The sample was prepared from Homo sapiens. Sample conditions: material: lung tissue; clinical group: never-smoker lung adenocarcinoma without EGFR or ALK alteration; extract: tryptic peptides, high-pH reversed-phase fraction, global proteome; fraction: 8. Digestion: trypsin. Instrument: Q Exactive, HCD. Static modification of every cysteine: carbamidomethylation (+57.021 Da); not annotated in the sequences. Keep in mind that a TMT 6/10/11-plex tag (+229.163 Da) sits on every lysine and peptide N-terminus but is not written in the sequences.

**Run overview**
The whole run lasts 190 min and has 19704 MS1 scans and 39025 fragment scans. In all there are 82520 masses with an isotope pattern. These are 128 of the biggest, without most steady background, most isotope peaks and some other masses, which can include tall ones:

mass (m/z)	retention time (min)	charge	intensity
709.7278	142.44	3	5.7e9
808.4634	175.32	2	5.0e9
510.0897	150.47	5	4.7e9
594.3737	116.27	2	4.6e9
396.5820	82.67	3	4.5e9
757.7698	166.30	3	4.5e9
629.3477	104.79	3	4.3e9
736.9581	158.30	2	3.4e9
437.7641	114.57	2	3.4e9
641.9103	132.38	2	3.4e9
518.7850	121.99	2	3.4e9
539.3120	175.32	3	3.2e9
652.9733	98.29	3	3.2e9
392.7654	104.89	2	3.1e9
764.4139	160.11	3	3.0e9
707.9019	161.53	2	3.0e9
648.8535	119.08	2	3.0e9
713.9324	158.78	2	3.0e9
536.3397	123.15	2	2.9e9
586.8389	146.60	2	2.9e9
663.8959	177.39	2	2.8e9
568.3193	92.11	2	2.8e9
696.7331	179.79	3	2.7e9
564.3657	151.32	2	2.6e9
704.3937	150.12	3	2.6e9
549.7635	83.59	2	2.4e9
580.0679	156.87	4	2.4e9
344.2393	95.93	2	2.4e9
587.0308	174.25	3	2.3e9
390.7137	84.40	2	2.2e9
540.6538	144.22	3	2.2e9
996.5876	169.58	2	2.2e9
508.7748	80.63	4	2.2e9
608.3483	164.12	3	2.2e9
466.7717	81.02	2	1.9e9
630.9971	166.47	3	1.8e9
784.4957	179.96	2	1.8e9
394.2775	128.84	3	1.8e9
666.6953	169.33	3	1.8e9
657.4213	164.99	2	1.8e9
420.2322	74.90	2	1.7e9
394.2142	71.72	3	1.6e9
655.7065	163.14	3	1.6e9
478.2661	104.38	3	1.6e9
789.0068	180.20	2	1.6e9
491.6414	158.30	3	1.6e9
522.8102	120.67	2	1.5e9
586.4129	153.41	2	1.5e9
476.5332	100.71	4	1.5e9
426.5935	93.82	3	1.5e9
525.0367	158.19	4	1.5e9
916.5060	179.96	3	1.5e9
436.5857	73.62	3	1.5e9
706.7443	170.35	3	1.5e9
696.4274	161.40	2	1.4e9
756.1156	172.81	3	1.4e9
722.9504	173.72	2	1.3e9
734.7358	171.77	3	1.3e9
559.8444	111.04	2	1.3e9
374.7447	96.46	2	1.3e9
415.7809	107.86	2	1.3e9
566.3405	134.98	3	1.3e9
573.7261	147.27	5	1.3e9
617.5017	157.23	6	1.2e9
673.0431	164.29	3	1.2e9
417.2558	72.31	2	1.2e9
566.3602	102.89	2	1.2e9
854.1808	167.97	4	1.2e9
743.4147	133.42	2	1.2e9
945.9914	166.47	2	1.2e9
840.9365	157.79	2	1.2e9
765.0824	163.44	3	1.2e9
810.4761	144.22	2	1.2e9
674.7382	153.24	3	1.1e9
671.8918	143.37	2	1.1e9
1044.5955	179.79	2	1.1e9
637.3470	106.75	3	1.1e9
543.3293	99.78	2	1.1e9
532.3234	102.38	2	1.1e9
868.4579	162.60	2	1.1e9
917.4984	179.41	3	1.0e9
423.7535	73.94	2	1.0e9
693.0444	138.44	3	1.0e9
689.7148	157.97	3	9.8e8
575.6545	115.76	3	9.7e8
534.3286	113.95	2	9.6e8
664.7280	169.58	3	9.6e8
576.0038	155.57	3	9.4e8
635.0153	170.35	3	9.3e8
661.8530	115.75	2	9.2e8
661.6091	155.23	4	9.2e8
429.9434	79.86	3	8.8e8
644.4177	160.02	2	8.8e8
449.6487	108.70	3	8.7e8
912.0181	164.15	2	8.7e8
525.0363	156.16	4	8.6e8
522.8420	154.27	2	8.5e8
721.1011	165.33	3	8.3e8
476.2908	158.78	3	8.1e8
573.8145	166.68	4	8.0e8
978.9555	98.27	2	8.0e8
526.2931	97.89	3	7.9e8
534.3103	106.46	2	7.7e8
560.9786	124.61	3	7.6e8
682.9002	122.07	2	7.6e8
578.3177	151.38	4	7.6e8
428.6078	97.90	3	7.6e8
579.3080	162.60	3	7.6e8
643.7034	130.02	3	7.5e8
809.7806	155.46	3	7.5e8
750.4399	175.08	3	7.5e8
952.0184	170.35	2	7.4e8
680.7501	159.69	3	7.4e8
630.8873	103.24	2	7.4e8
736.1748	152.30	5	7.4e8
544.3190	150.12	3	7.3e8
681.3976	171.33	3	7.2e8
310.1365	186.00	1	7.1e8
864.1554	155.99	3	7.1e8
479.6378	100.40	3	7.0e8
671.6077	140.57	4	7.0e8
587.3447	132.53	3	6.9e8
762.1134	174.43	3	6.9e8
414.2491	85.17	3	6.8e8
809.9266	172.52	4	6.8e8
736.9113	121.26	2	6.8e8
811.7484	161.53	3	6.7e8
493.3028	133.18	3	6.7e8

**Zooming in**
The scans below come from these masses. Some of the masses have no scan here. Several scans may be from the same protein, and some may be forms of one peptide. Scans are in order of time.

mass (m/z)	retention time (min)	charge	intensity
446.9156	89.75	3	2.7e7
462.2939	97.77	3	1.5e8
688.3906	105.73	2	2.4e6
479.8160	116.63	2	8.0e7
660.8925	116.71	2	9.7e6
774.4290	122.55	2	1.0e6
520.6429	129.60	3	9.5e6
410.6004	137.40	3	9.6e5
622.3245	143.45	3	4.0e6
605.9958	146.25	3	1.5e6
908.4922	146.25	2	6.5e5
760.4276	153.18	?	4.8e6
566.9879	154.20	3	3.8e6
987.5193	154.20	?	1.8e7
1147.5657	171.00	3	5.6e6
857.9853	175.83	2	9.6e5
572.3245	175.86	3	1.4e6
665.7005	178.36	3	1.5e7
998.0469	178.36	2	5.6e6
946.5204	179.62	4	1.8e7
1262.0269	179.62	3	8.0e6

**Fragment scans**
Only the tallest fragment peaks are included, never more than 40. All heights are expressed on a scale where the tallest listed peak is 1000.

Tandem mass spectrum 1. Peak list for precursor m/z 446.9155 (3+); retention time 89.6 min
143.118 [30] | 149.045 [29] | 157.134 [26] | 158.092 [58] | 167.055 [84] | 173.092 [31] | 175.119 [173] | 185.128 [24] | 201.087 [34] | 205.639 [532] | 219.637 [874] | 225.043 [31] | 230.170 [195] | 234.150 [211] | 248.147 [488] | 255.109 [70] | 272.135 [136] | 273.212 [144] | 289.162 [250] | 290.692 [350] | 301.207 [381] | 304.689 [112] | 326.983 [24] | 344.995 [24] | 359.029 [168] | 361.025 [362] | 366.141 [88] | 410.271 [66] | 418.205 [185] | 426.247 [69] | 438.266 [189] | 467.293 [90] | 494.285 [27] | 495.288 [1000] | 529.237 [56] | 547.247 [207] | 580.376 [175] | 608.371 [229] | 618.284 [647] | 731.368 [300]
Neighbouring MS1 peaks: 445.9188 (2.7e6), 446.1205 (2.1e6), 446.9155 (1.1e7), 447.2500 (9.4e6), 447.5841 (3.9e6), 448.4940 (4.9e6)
Ion assignments:
157.13  LA-CO internal
158.09  y(1)-NH3
173.09  AE-CO internal
175.12  y(1)
185.13  LA internal
201.09  AE internal
219.64  b(2)++
230.17  intact tag
248.15  b(3)++
272.14  y(2)-NH3
273.21  a(1)
289.16  y(2)
301.21  b(1)
304.69  b(4)++
410.27  a(2)
418.21  y(3)
438.27  b(2)
467.29  a(3)
495.29  b(3)
529.24  y(4)-H2O
547.25  y(4)
580.38  a(4)
608.37  b(4)
618.28  y(5)
731.37  y(6)
Proposed sequence: AHGLLAEENR (99%)

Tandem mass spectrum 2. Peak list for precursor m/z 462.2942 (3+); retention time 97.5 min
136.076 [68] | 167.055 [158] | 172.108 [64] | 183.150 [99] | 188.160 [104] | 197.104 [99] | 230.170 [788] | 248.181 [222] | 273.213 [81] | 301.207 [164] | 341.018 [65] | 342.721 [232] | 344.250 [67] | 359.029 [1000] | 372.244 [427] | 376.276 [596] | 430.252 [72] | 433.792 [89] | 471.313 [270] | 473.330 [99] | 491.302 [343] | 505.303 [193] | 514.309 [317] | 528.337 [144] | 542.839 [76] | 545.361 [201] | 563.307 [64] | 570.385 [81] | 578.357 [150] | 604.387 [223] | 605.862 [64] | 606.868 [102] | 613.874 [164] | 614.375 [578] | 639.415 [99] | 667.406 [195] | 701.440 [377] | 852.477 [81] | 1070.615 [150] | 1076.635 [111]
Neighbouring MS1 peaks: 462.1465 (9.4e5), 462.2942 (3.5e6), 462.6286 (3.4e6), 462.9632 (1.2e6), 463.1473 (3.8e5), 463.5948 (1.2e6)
Ion assignments:
230.17  intact tag
273.21  a(1)
301.21  b(1)
342.72  b(5)++
344.25  a(2)
372.24  b(2)
376.28  y(1)
471.31  b(3)
491.30  y(2)
505.30  b(8)++
528.34  b(4)
542.84  y(8)++
604.39  y(3)
667.41  b(5)-NH3
701.44  y(4)
Proposed sequence: AAVGRPLDK (99%)

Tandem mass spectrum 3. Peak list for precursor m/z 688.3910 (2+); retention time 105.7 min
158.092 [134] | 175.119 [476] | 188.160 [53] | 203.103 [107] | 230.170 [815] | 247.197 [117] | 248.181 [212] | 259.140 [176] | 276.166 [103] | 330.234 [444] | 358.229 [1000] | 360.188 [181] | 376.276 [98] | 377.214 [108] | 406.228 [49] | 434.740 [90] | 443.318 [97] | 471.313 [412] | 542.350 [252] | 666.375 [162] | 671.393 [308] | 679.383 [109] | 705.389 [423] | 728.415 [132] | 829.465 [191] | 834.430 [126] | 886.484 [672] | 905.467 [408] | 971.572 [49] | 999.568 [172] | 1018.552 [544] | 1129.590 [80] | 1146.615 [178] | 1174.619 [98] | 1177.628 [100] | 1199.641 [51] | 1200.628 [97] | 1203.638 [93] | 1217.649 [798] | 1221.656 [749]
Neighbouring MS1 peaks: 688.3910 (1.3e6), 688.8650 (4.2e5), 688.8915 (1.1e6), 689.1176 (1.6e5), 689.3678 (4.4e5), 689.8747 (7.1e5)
Ion assignments:
158.09  y(1)-NH3
175.12  y(1)
203.10  TT internal
230.17  intact tag
259.14  y(2)-NH3
276.17  y(2)
330.23  a(1)
358.23  b(1)
360.19  y(3)-NH3
377.21  y(3)
443.32  a(2)
471.31  b(2)
542.35  b(3)
671.39  b(4)
679.38  p-H2O++
705.39  y(7)
728.42  b(5)
829.47  b(6)
834.43  y(8)
886.48  b(7)
905.47  y(9)
971.57  a(8)
999.57  b(8)
1018.55  y(10)
Proposed sequence: QIAEGTGITTR (99%)

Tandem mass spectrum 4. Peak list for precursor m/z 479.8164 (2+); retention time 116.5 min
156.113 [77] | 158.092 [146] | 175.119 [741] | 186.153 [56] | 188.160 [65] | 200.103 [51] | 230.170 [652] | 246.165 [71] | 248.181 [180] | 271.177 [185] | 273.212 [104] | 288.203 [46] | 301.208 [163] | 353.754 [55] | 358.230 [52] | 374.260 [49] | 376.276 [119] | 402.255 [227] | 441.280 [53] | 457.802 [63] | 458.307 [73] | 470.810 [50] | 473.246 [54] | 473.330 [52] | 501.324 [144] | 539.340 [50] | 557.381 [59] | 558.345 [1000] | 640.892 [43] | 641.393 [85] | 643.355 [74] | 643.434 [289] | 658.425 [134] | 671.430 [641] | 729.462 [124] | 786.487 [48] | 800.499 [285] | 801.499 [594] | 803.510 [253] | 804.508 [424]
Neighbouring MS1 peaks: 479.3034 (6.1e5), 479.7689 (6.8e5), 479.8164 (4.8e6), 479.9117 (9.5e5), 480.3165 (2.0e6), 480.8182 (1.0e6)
Ion assignments:
158.09  y(1)-NH3
175.12  y(1)
230.17  intact tag
271.18  y(2)-NH3
273.21  a(1)
288.20  y(2)
301.21  b(1)
374.26  a(2)
402.26  b(2)
441.28  y(4)-NH3
458.31  y(4)
470.81  p-H2O++
473.33  a(3)
501.32  b(3)
557.38  y(5)
558.35  b(4)
641.39  y(6)-NH3
643.43  a(5)
658.43  y(6)
671.43  b(5)
Proposed sequence: ATVGLIR (99%)

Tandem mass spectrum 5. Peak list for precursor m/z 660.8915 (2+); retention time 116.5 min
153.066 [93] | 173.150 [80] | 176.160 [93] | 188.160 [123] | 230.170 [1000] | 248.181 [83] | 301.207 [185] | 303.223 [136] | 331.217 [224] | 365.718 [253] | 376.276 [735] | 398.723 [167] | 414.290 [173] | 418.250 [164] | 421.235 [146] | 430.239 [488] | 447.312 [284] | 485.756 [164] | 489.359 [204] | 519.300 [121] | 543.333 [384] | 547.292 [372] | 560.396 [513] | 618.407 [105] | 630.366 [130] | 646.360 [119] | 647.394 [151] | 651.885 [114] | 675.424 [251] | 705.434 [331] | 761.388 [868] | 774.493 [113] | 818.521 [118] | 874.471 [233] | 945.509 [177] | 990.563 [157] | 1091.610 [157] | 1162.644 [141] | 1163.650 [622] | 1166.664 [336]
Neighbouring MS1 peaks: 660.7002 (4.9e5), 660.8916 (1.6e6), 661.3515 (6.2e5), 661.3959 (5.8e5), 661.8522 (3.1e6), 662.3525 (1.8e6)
Ion assignments:
230.17  intact tag
303.22  a(1)
331.22  b(1)
376.28  y(1)
418.25  b(2)
447.31  y(2)
519.30  a(3)
547.29  b(3)
560.40  y(3)
646.36  b(4)
651.89  p-H2O++
675.42  y(4)
761.39  b(5)
774.49  y(5)
874.47  b(6)
945.51  b(7)
990.56  y(7)
Proposed sequence: TSEVDLAK (99%)

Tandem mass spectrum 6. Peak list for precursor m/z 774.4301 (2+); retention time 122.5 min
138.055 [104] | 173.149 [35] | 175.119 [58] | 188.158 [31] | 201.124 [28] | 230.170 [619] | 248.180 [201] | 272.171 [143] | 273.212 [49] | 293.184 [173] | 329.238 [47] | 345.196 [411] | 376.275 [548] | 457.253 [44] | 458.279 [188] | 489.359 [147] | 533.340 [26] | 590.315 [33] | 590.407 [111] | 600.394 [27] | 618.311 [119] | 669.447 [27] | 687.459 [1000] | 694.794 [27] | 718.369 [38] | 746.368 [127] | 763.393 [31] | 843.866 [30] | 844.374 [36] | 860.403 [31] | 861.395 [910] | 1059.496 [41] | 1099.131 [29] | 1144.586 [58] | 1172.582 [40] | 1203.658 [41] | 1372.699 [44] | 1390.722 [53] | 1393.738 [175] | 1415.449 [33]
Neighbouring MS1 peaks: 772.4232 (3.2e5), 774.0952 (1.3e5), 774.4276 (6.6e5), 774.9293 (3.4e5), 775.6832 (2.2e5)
Ion assignments:
230.17  intact tag
345.20  b(1)
376.28  y(1)
458.28  b(2)
489.36  y(2)
590.32  a(3)
590.41  y(3)
618.31  b(3)
669.45  y(4)-H2O
687.46  y(4)
746.37  b(4)
844.37  b(5)-NH3
861.40  b(5)
1059.50  b(7)
1144.59  a(8)
1172.58  b(8)
1203.66  y(8)
Proposed sequence: DLCQDPTIK (99%)

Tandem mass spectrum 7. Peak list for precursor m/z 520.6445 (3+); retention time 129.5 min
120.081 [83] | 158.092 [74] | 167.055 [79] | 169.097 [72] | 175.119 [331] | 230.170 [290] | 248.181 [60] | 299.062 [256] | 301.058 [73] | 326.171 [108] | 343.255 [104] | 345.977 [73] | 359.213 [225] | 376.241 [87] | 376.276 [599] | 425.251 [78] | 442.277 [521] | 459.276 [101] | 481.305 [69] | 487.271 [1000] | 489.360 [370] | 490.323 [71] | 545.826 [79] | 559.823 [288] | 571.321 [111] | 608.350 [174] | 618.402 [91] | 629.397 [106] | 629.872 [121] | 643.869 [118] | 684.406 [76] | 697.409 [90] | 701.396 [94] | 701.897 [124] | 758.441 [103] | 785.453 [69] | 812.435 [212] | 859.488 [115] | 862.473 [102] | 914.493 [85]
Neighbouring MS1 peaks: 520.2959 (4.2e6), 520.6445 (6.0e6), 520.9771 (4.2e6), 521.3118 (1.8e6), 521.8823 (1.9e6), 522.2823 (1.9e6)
Ion assignments:
120.08  immonium F
158.09  y(1)-NH3
175.12  y(1)
230.17  intact tag
343.26  b(1)
425.25  y(4)-NH3
442.28  y(4)
490.32  b(2)
559.82  b(7)++
571.32  y(5)
608.35  b(8)++
629.40  b(3)-NH3
643.87  b(9)++
684.41  y(6)
758.44  b(4)-NH3
785.45  y(7)
859.49  b(5)-NH3
914.49  y(8)
Proposed sequence: LFRETIEPAVR (90%)
Likely also present: EQPLDEELK, 3+, precursor 520.30. Ions: y(1) 376.28, b(2) 487.27, y(2) 489.36, y(3) 618.40, b(4) 697.41, b(5) 812.44, y(5) 862.47

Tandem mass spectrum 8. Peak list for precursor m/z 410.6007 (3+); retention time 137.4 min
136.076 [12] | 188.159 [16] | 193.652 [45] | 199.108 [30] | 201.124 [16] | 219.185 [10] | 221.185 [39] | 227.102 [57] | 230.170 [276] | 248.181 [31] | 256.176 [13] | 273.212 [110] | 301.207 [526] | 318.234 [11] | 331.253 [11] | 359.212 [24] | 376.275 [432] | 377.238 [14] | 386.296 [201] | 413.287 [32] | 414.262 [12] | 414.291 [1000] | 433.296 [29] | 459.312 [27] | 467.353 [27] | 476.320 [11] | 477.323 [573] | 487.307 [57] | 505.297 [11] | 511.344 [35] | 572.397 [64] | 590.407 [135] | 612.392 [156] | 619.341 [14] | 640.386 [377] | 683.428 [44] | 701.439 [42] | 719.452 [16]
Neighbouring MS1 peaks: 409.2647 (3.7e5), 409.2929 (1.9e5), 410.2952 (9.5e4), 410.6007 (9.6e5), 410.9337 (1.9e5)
Ion assignments:
199.11  PE-CO internal
227.10  PE internal
230.17  intact tag
273.21  a(1)
301.21  b(1)
376.28  y(1)
386.30  a(2)
414.29  b(2)
459.31  y(2)-H2O
477.32  y(2)
511.34  b(3)
572.40  y(3)-H2O
590.41  y(3)
612.39  a(4)
640.39  b(4)
701.44  y(4)-H2O
719.45  y(4)
Proposed sequence: AIPELTK (65%); or ALPELTK (35%)
Leucine and isoleucine cannot be told apart here.

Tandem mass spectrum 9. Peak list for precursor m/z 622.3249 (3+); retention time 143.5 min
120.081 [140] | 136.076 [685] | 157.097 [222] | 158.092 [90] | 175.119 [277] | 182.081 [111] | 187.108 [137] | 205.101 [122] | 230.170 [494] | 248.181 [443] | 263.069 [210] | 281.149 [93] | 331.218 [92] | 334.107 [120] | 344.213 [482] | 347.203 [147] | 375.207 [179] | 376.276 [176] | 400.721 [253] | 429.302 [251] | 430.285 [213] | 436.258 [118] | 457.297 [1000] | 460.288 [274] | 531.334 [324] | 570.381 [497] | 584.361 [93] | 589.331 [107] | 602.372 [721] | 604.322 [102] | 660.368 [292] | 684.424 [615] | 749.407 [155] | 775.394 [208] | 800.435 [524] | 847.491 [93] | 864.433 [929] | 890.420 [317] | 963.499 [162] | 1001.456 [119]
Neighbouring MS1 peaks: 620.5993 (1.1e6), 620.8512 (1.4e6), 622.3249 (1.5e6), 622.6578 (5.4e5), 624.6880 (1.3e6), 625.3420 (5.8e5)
Ion assignments:
136.08  immonium Y
158.09  y(1)-NH3
175.12  y(1)
230.17  intact tag
344.21  b(1)
347.20  y(3)
429.30  a(2)
457.30  b(2)
460.29  y(4)
570.38  b(3)
589.33  y(5)
660.37  y(6)
684.42  b(4)
775.39  y(7)
847.49  b(5)
890.42  y(8)
1001.46  y(9)-NH3
Proposed sequence: NLINYQDDAELATR (99%)

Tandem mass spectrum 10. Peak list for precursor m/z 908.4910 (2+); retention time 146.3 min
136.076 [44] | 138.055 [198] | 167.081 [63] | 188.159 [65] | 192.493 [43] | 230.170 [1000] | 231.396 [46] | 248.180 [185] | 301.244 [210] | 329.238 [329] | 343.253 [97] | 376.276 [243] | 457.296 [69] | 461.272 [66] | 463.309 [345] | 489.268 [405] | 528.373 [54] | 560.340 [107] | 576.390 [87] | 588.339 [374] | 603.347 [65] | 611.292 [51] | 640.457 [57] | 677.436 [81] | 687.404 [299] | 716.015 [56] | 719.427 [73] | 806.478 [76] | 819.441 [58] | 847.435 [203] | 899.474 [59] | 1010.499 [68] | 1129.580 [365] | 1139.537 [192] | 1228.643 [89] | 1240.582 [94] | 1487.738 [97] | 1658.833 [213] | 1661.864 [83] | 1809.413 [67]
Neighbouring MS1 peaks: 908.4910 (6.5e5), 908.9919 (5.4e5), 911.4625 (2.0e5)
Ion assignments:
136.08  immonium Y
230.17  intact tag
301.24  a(1)
329.24  b(1)
376.28  y(1)
461.27  a(2)
463.31  y(2)
489.27  b(2)
560.34  a(3)
576.39  y(3)
588.34  b(3)
677.44  y(4)
687.40  b(4)
806.48  y(5)
819.44  a(5)
847.44  b(5)
899.47  p-H2O++
1010.50  b(6)
1129.58  y(7)
1139.54  b(7)
1228.64  y(8)
1240.58  b(8)
1487.74  y(10)
Proposed sequence: VCVVCYETISK (99%)

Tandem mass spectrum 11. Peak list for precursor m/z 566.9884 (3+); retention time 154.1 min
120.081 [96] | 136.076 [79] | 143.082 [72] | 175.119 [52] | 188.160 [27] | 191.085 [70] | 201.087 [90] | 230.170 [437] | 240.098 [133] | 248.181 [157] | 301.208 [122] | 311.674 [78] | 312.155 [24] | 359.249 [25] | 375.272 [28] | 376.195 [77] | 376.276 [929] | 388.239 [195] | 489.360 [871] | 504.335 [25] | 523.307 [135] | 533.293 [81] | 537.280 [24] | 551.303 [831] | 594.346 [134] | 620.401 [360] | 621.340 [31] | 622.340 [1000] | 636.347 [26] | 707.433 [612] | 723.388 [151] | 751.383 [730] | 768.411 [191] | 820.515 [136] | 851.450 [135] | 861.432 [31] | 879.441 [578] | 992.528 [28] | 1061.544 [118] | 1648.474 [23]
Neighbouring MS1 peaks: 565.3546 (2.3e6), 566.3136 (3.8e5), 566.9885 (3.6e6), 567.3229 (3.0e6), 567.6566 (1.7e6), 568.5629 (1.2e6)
Ion assignments:
136.08  immonium Y
201.09  AE internal
230.17  intact tag
301.21  b(1)
359.25  y(1)-NH3
376.28  y(1)
388.24  b(2)
489.36  y(2)
523.31  a(3)
533.29  b(3)-H2O
551.30  b(3)
594.35  a(4)
620.40  y(3)
622.34  b(4)
707.43  y(4)
723.39  a(5)
751.38  b(5)
820.52  y(5)
851.45  a(6)
861.43  b(6)-H2O
879.44  b(6)
992.53  b(7)
1061.54  b(8)-H2O
Proposed sequence: ASYAEQLSMLK (99%)

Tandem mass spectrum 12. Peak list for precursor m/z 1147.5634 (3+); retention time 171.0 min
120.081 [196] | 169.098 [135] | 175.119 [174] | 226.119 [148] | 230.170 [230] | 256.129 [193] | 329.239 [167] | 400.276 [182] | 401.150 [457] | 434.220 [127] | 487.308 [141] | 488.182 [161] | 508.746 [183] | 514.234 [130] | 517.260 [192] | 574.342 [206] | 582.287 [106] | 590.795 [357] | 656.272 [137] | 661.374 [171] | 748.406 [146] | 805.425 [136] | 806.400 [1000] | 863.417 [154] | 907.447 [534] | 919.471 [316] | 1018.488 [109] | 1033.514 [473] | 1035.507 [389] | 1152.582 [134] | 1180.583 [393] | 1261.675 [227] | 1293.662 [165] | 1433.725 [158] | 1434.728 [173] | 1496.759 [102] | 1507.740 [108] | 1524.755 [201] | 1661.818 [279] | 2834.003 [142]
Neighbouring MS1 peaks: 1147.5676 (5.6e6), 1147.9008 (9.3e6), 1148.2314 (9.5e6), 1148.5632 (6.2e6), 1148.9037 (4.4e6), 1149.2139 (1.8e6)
Ion assignments:
120.08  immonium F
169.10  PA internal
175.12  y(1)
226.12  PQ internal
230.17  intact tag
256.13  SPA internal
329.24  b(1)
400.28  b(2)
401.15  PMGD internal
434.22  y(3)
487.31  b(3)
514.23  PMGDI internal
574.34  b(4)
661.37  b(5)
748.41  b(6)
805.43  b(7)
806.40  y(6)
907.45  y(7)
919.47  b(8)
1018.49  y(8)-NH3
1033.51  b(9)
1035.51  y(8)
1152.58  a(10)
1180.58  b(10)
1261.68  y(10)
1293.66  b(11)
1433.73  y(12)
1434.73  y(12) M+1
1496.76  a(14)
1507.74  b(14)-NH3
1524.76  b(14)
1661.82  y(14)
Proposed sequence: VASSSSGNNFLSGSPASPMGDILQTPQFQMR (99%)

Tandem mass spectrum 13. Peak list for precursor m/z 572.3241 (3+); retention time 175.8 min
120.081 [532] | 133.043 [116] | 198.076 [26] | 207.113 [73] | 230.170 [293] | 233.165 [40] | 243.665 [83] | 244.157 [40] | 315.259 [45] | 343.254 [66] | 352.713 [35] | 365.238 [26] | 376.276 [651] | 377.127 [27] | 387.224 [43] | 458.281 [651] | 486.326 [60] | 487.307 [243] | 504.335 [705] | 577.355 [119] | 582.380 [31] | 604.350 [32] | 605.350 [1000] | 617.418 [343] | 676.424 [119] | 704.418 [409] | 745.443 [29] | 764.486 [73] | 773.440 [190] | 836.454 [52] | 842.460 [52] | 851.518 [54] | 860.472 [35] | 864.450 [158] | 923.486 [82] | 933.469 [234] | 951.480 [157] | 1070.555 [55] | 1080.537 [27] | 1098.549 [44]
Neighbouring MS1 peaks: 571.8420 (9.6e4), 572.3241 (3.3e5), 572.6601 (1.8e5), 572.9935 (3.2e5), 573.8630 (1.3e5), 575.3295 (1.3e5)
Ion assignments:
120.08  immonium F
133.04  immonium C(cam)
230.17  intact tag
244.16  y(2)-NH3++
315.26  a(1)
343.25  b(1)
376.28  y(1)
458.28  b(2)
486.33  y(2)-H2O
487.31  y(2)-NH3
504.34  y(2)
577.36  a(3)
605.35  b(3)
617.42  y(3)
676.42  a(4)
704.42  b(4)
764.49  y(4)
836.45  a(5)
851.52  y(5)
864.45  b(5)
923.49  a(6)
933.47  b(6)-H2O
951.48  b(6)
1070.56  a(7)
1080.54  b(7)-H2O
1098.55  b(7)
Proposed sequence: LDFVCSFLQK (99%)

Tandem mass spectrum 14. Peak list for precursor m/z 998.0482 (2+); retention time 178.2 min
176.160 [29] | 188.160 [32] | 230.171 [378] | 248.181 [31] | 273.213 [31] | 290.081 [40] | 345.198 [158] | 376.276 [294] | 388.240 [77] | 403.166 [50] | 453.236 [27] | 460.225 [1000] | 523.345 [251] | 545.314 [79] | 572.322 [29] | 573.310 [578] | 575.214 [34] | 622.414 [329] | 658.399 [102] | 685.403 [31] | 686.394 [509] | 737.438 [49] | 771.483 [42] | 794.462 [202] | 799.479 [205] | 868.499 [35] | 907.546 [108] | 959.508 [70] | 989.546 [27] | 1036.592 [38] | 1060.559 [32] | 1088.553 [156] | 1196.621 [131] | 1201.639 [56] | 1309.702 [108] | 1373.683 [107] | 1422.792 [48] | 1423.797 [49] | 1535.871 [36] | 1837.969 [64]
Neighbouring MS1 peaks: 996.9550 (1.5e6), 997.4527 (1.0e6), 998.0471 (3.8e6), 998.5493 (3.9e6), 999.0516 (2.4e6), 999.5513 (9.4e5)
Ion assignments:
230.17  intact tag
290.08  CE internal
345.20  b(1)
376.28  y(1)
403.17  ICE internal
460.23  b(2)
523.35  y(2)
545.31  a(3)
573.31  b(3)
622.41  y(3)
658.40  a(4)
686.39  b(4)
737.44  y(4)
771.48  a(5)
794.46  y(5)
799.48  b(5)
907.55  y(6)
959.51  b(6)
1036.59  y(7)
1060.56  a(7)
1088.55  b(7)
1196.62  y(8)
1201.64  b(8)
1309.70  y(9)
1373.68  b(10)
1422.79  y(10)
1423.80  y(10) M+1
1535.87  y(11)
Proposed sequence: DDIIICEIGDVFK (99%)

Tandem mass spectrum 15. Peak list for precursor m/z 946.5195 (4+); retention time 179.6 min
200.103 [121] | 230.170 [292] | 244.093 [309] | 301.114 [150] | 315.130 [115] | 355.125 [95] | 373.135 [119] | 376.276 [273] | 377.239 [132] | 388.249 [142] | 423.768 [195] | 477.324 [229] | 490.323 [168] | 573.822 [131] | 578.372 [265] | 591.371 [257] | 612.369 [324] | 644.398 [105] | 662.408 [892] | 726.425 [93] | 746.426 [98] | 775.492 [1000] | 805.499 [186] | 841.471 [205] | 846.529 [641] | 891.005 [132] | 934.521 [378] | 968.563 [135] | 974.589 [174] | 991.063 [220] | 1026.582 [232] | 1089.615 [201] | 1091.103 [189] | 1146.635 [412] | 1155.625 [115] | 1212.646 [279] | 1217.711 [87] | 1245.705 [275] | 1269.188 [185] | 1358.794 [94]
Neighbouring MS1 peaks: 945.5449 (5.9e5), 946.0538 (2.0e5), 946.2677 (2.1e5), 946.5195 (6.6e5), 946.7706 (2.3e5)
Ion assignments:
200.10  AQ internal
230.17  intact tag
244.09  QD internal
301.11  QDG internal
315.13  AQD internal
355.13  NEE-H2O internal
373.14  NEE internal
376.28  y(1)
377.24  b(1)
477.32  y(2)
490.32  b(2)
578.37  y(3)
591.37  b(3)
612.37  y(9)++
644.40  b(4)-H2O
662.41  b(4)
726.43  y(11)++
775.49  b(5)
805.50  y(6)
841.47  y(13)++
846.53  b(6)
891.01  y(14)++
934.52  y(15)++
968.56  y(7)
974.59  b(7)
991.06  y(16)++
1026.58  y(17)++
1089.62  b(8)
1091.10  y(18)++
1146.64  b(9)
1155.63  y(19)++
1212.65  y(20)++
1217.71  a(10)
1245.71  b(10)
1269.19  y(21)++
1358.79  b(11)
Proposed sequence: FLTALAQDGVINEEALSVTELDRVYGGLTTK selected as M+1 (98%)

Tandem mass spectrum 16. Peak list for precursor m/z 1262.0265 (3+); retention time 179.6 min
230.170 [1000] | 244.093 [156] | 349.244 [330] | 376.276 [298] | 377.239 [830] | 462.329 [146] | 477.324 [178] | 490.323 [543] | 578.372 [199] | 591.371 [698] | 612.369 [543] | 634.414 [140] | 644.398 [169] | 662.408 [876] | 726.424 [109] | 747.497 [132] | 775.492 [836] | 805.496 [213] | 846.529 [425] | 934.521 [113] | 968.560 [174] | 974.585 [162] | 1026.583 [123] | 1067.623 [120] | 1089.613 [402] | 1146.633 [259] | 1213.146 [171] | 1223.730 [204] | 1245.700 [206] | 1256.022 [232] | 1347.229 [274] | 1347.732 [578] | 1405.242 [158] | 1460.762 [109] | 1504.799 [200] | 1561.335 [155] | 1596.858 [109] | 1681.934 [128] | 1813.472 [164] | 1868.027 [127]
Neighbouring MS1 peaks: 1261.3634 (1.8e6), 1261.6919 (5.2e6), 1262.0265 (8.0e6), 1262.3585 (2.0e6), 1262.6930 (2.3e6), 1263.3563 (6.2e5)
Ion assignments:
230.17  intact tag
244.09  QD internal
349.24  a(1)
376.28  y(1)
377.24  b(1)
462.33  a(2)
477.32  y(2)
490.32  b(2)
578.37  y(3)
591.37  b(3)
612.37  y(9)++
634.41  a(4)
644.40  b(4)-H2O
662.41  b(4)
726.42  y(11)++
747.50  a(5)
775.49  b(5)
805.50  y(6)
846.53  b(6)
934.52  y(15)++
968.56  y(7)
974.59  b(7)
1026.58  y(17)++
1067.62  y(8)
1089.61  b(8)
1146.63  b(9)
1223.73  y(9)
1245.70  b(10)
1347.23  y(23)++
1347.73  y(23)++ M+1
1681.93  y(13)
1868.03  y(15)
Proposed sequence: FLTALAQDGVINEEALSVTELDRVYGGLTTK selected as M+2 (60%); or FLTALAQDGVIN[Deamidated]EEALSVTELDRVYGGLTTK selected as M+1 (35%)
A deamidated peptide is hard to tell from a heavier isotope of the unmodified one.

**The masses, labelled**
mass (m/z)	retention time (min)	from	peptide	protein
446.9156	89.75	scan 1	AHGLLAEENR	NUMA1
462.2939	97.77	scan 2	AAVGRPLDK	PDCD6IP
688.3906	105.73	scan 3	QIAEGTGITTR	NUMA1
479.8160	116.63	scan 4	ATVGLIR	CTNNB1
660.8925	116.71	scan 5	TSEVDLAK	PDCD6IP
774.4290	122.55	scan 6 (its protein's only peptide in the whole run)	DLCQDPTIK	CD38 (rests on one peptide)
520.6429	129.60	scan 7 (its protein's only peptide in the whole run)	LFRETIEPAVR	ESYT2 (rests on one peptide)
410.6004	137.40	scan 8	AIPELTK (I or L uncertain)	CTNNB1 (or a close relative)
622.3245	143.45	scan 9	NLINYQDDAELATR	CTNNB1
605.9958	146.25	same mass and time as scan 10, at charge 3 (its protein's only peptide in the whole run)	VCVVCYETISK	ZFYVE16 (rests on one peptide)
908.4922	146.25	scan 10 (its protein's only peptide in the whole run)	VCVVCYETISK	ZFYVE16 (rests on one peptide)
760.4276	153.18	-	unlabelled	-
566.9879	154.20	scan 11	ASYAEQLSMLK	NUMA1
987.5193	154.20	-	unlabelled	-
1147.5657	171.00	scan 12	VASSSSGNNFLSGSPASPMGDILQTPQFQMR	NUMA1
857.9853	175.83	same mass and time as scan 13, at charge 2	LDFVCSFLQK	NUMA1
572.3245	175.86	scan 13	LDFVCSFLQK	NUMA1
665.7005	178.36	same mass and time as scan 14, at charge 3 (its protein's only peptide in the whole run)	DDIIICEIGDVFK	SAMM50 (rests on one peptide)
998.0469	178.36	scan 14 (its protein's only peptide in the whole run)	DDIIICEIGDVFK	SAMM50 (rests on one peptide)
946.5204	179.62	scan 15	FLTALAQDGVINEEALSVTELDRVYGGLTTK selected as M+1	PDCD6IP
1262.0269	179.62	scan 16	FLTALAQDGVINEEALSVTELDRVYGGLTTK selected as M+2 (uncertain)	PDCD6IP

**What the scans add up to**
- Scans 1, 3, 11, 12 and 13: 5 peptides of Nuclear mitotic apparatus protein 1 (NUMA1, Q14980). These scans cover residues 61-70, 187-217, 1431-1441, 1443-1452 and 1974-1984 of its 2115 residues.
- Scans 2, 5, 15 and 16: 3 peptides of Programmed cell death 6-interacting protein (PDCD6IP, Q8WUM4). These scans cover residues 12-19, 52-60 and 584-614 of its 868 residues.
- Scans 4, 8 and 9: 3 peptides of Catenin beta-1 (CTNNB1, P35222). These scans cover residues 138-158 and 509-515 of its 781 residues. 1 of the peptides could also come from a close relative.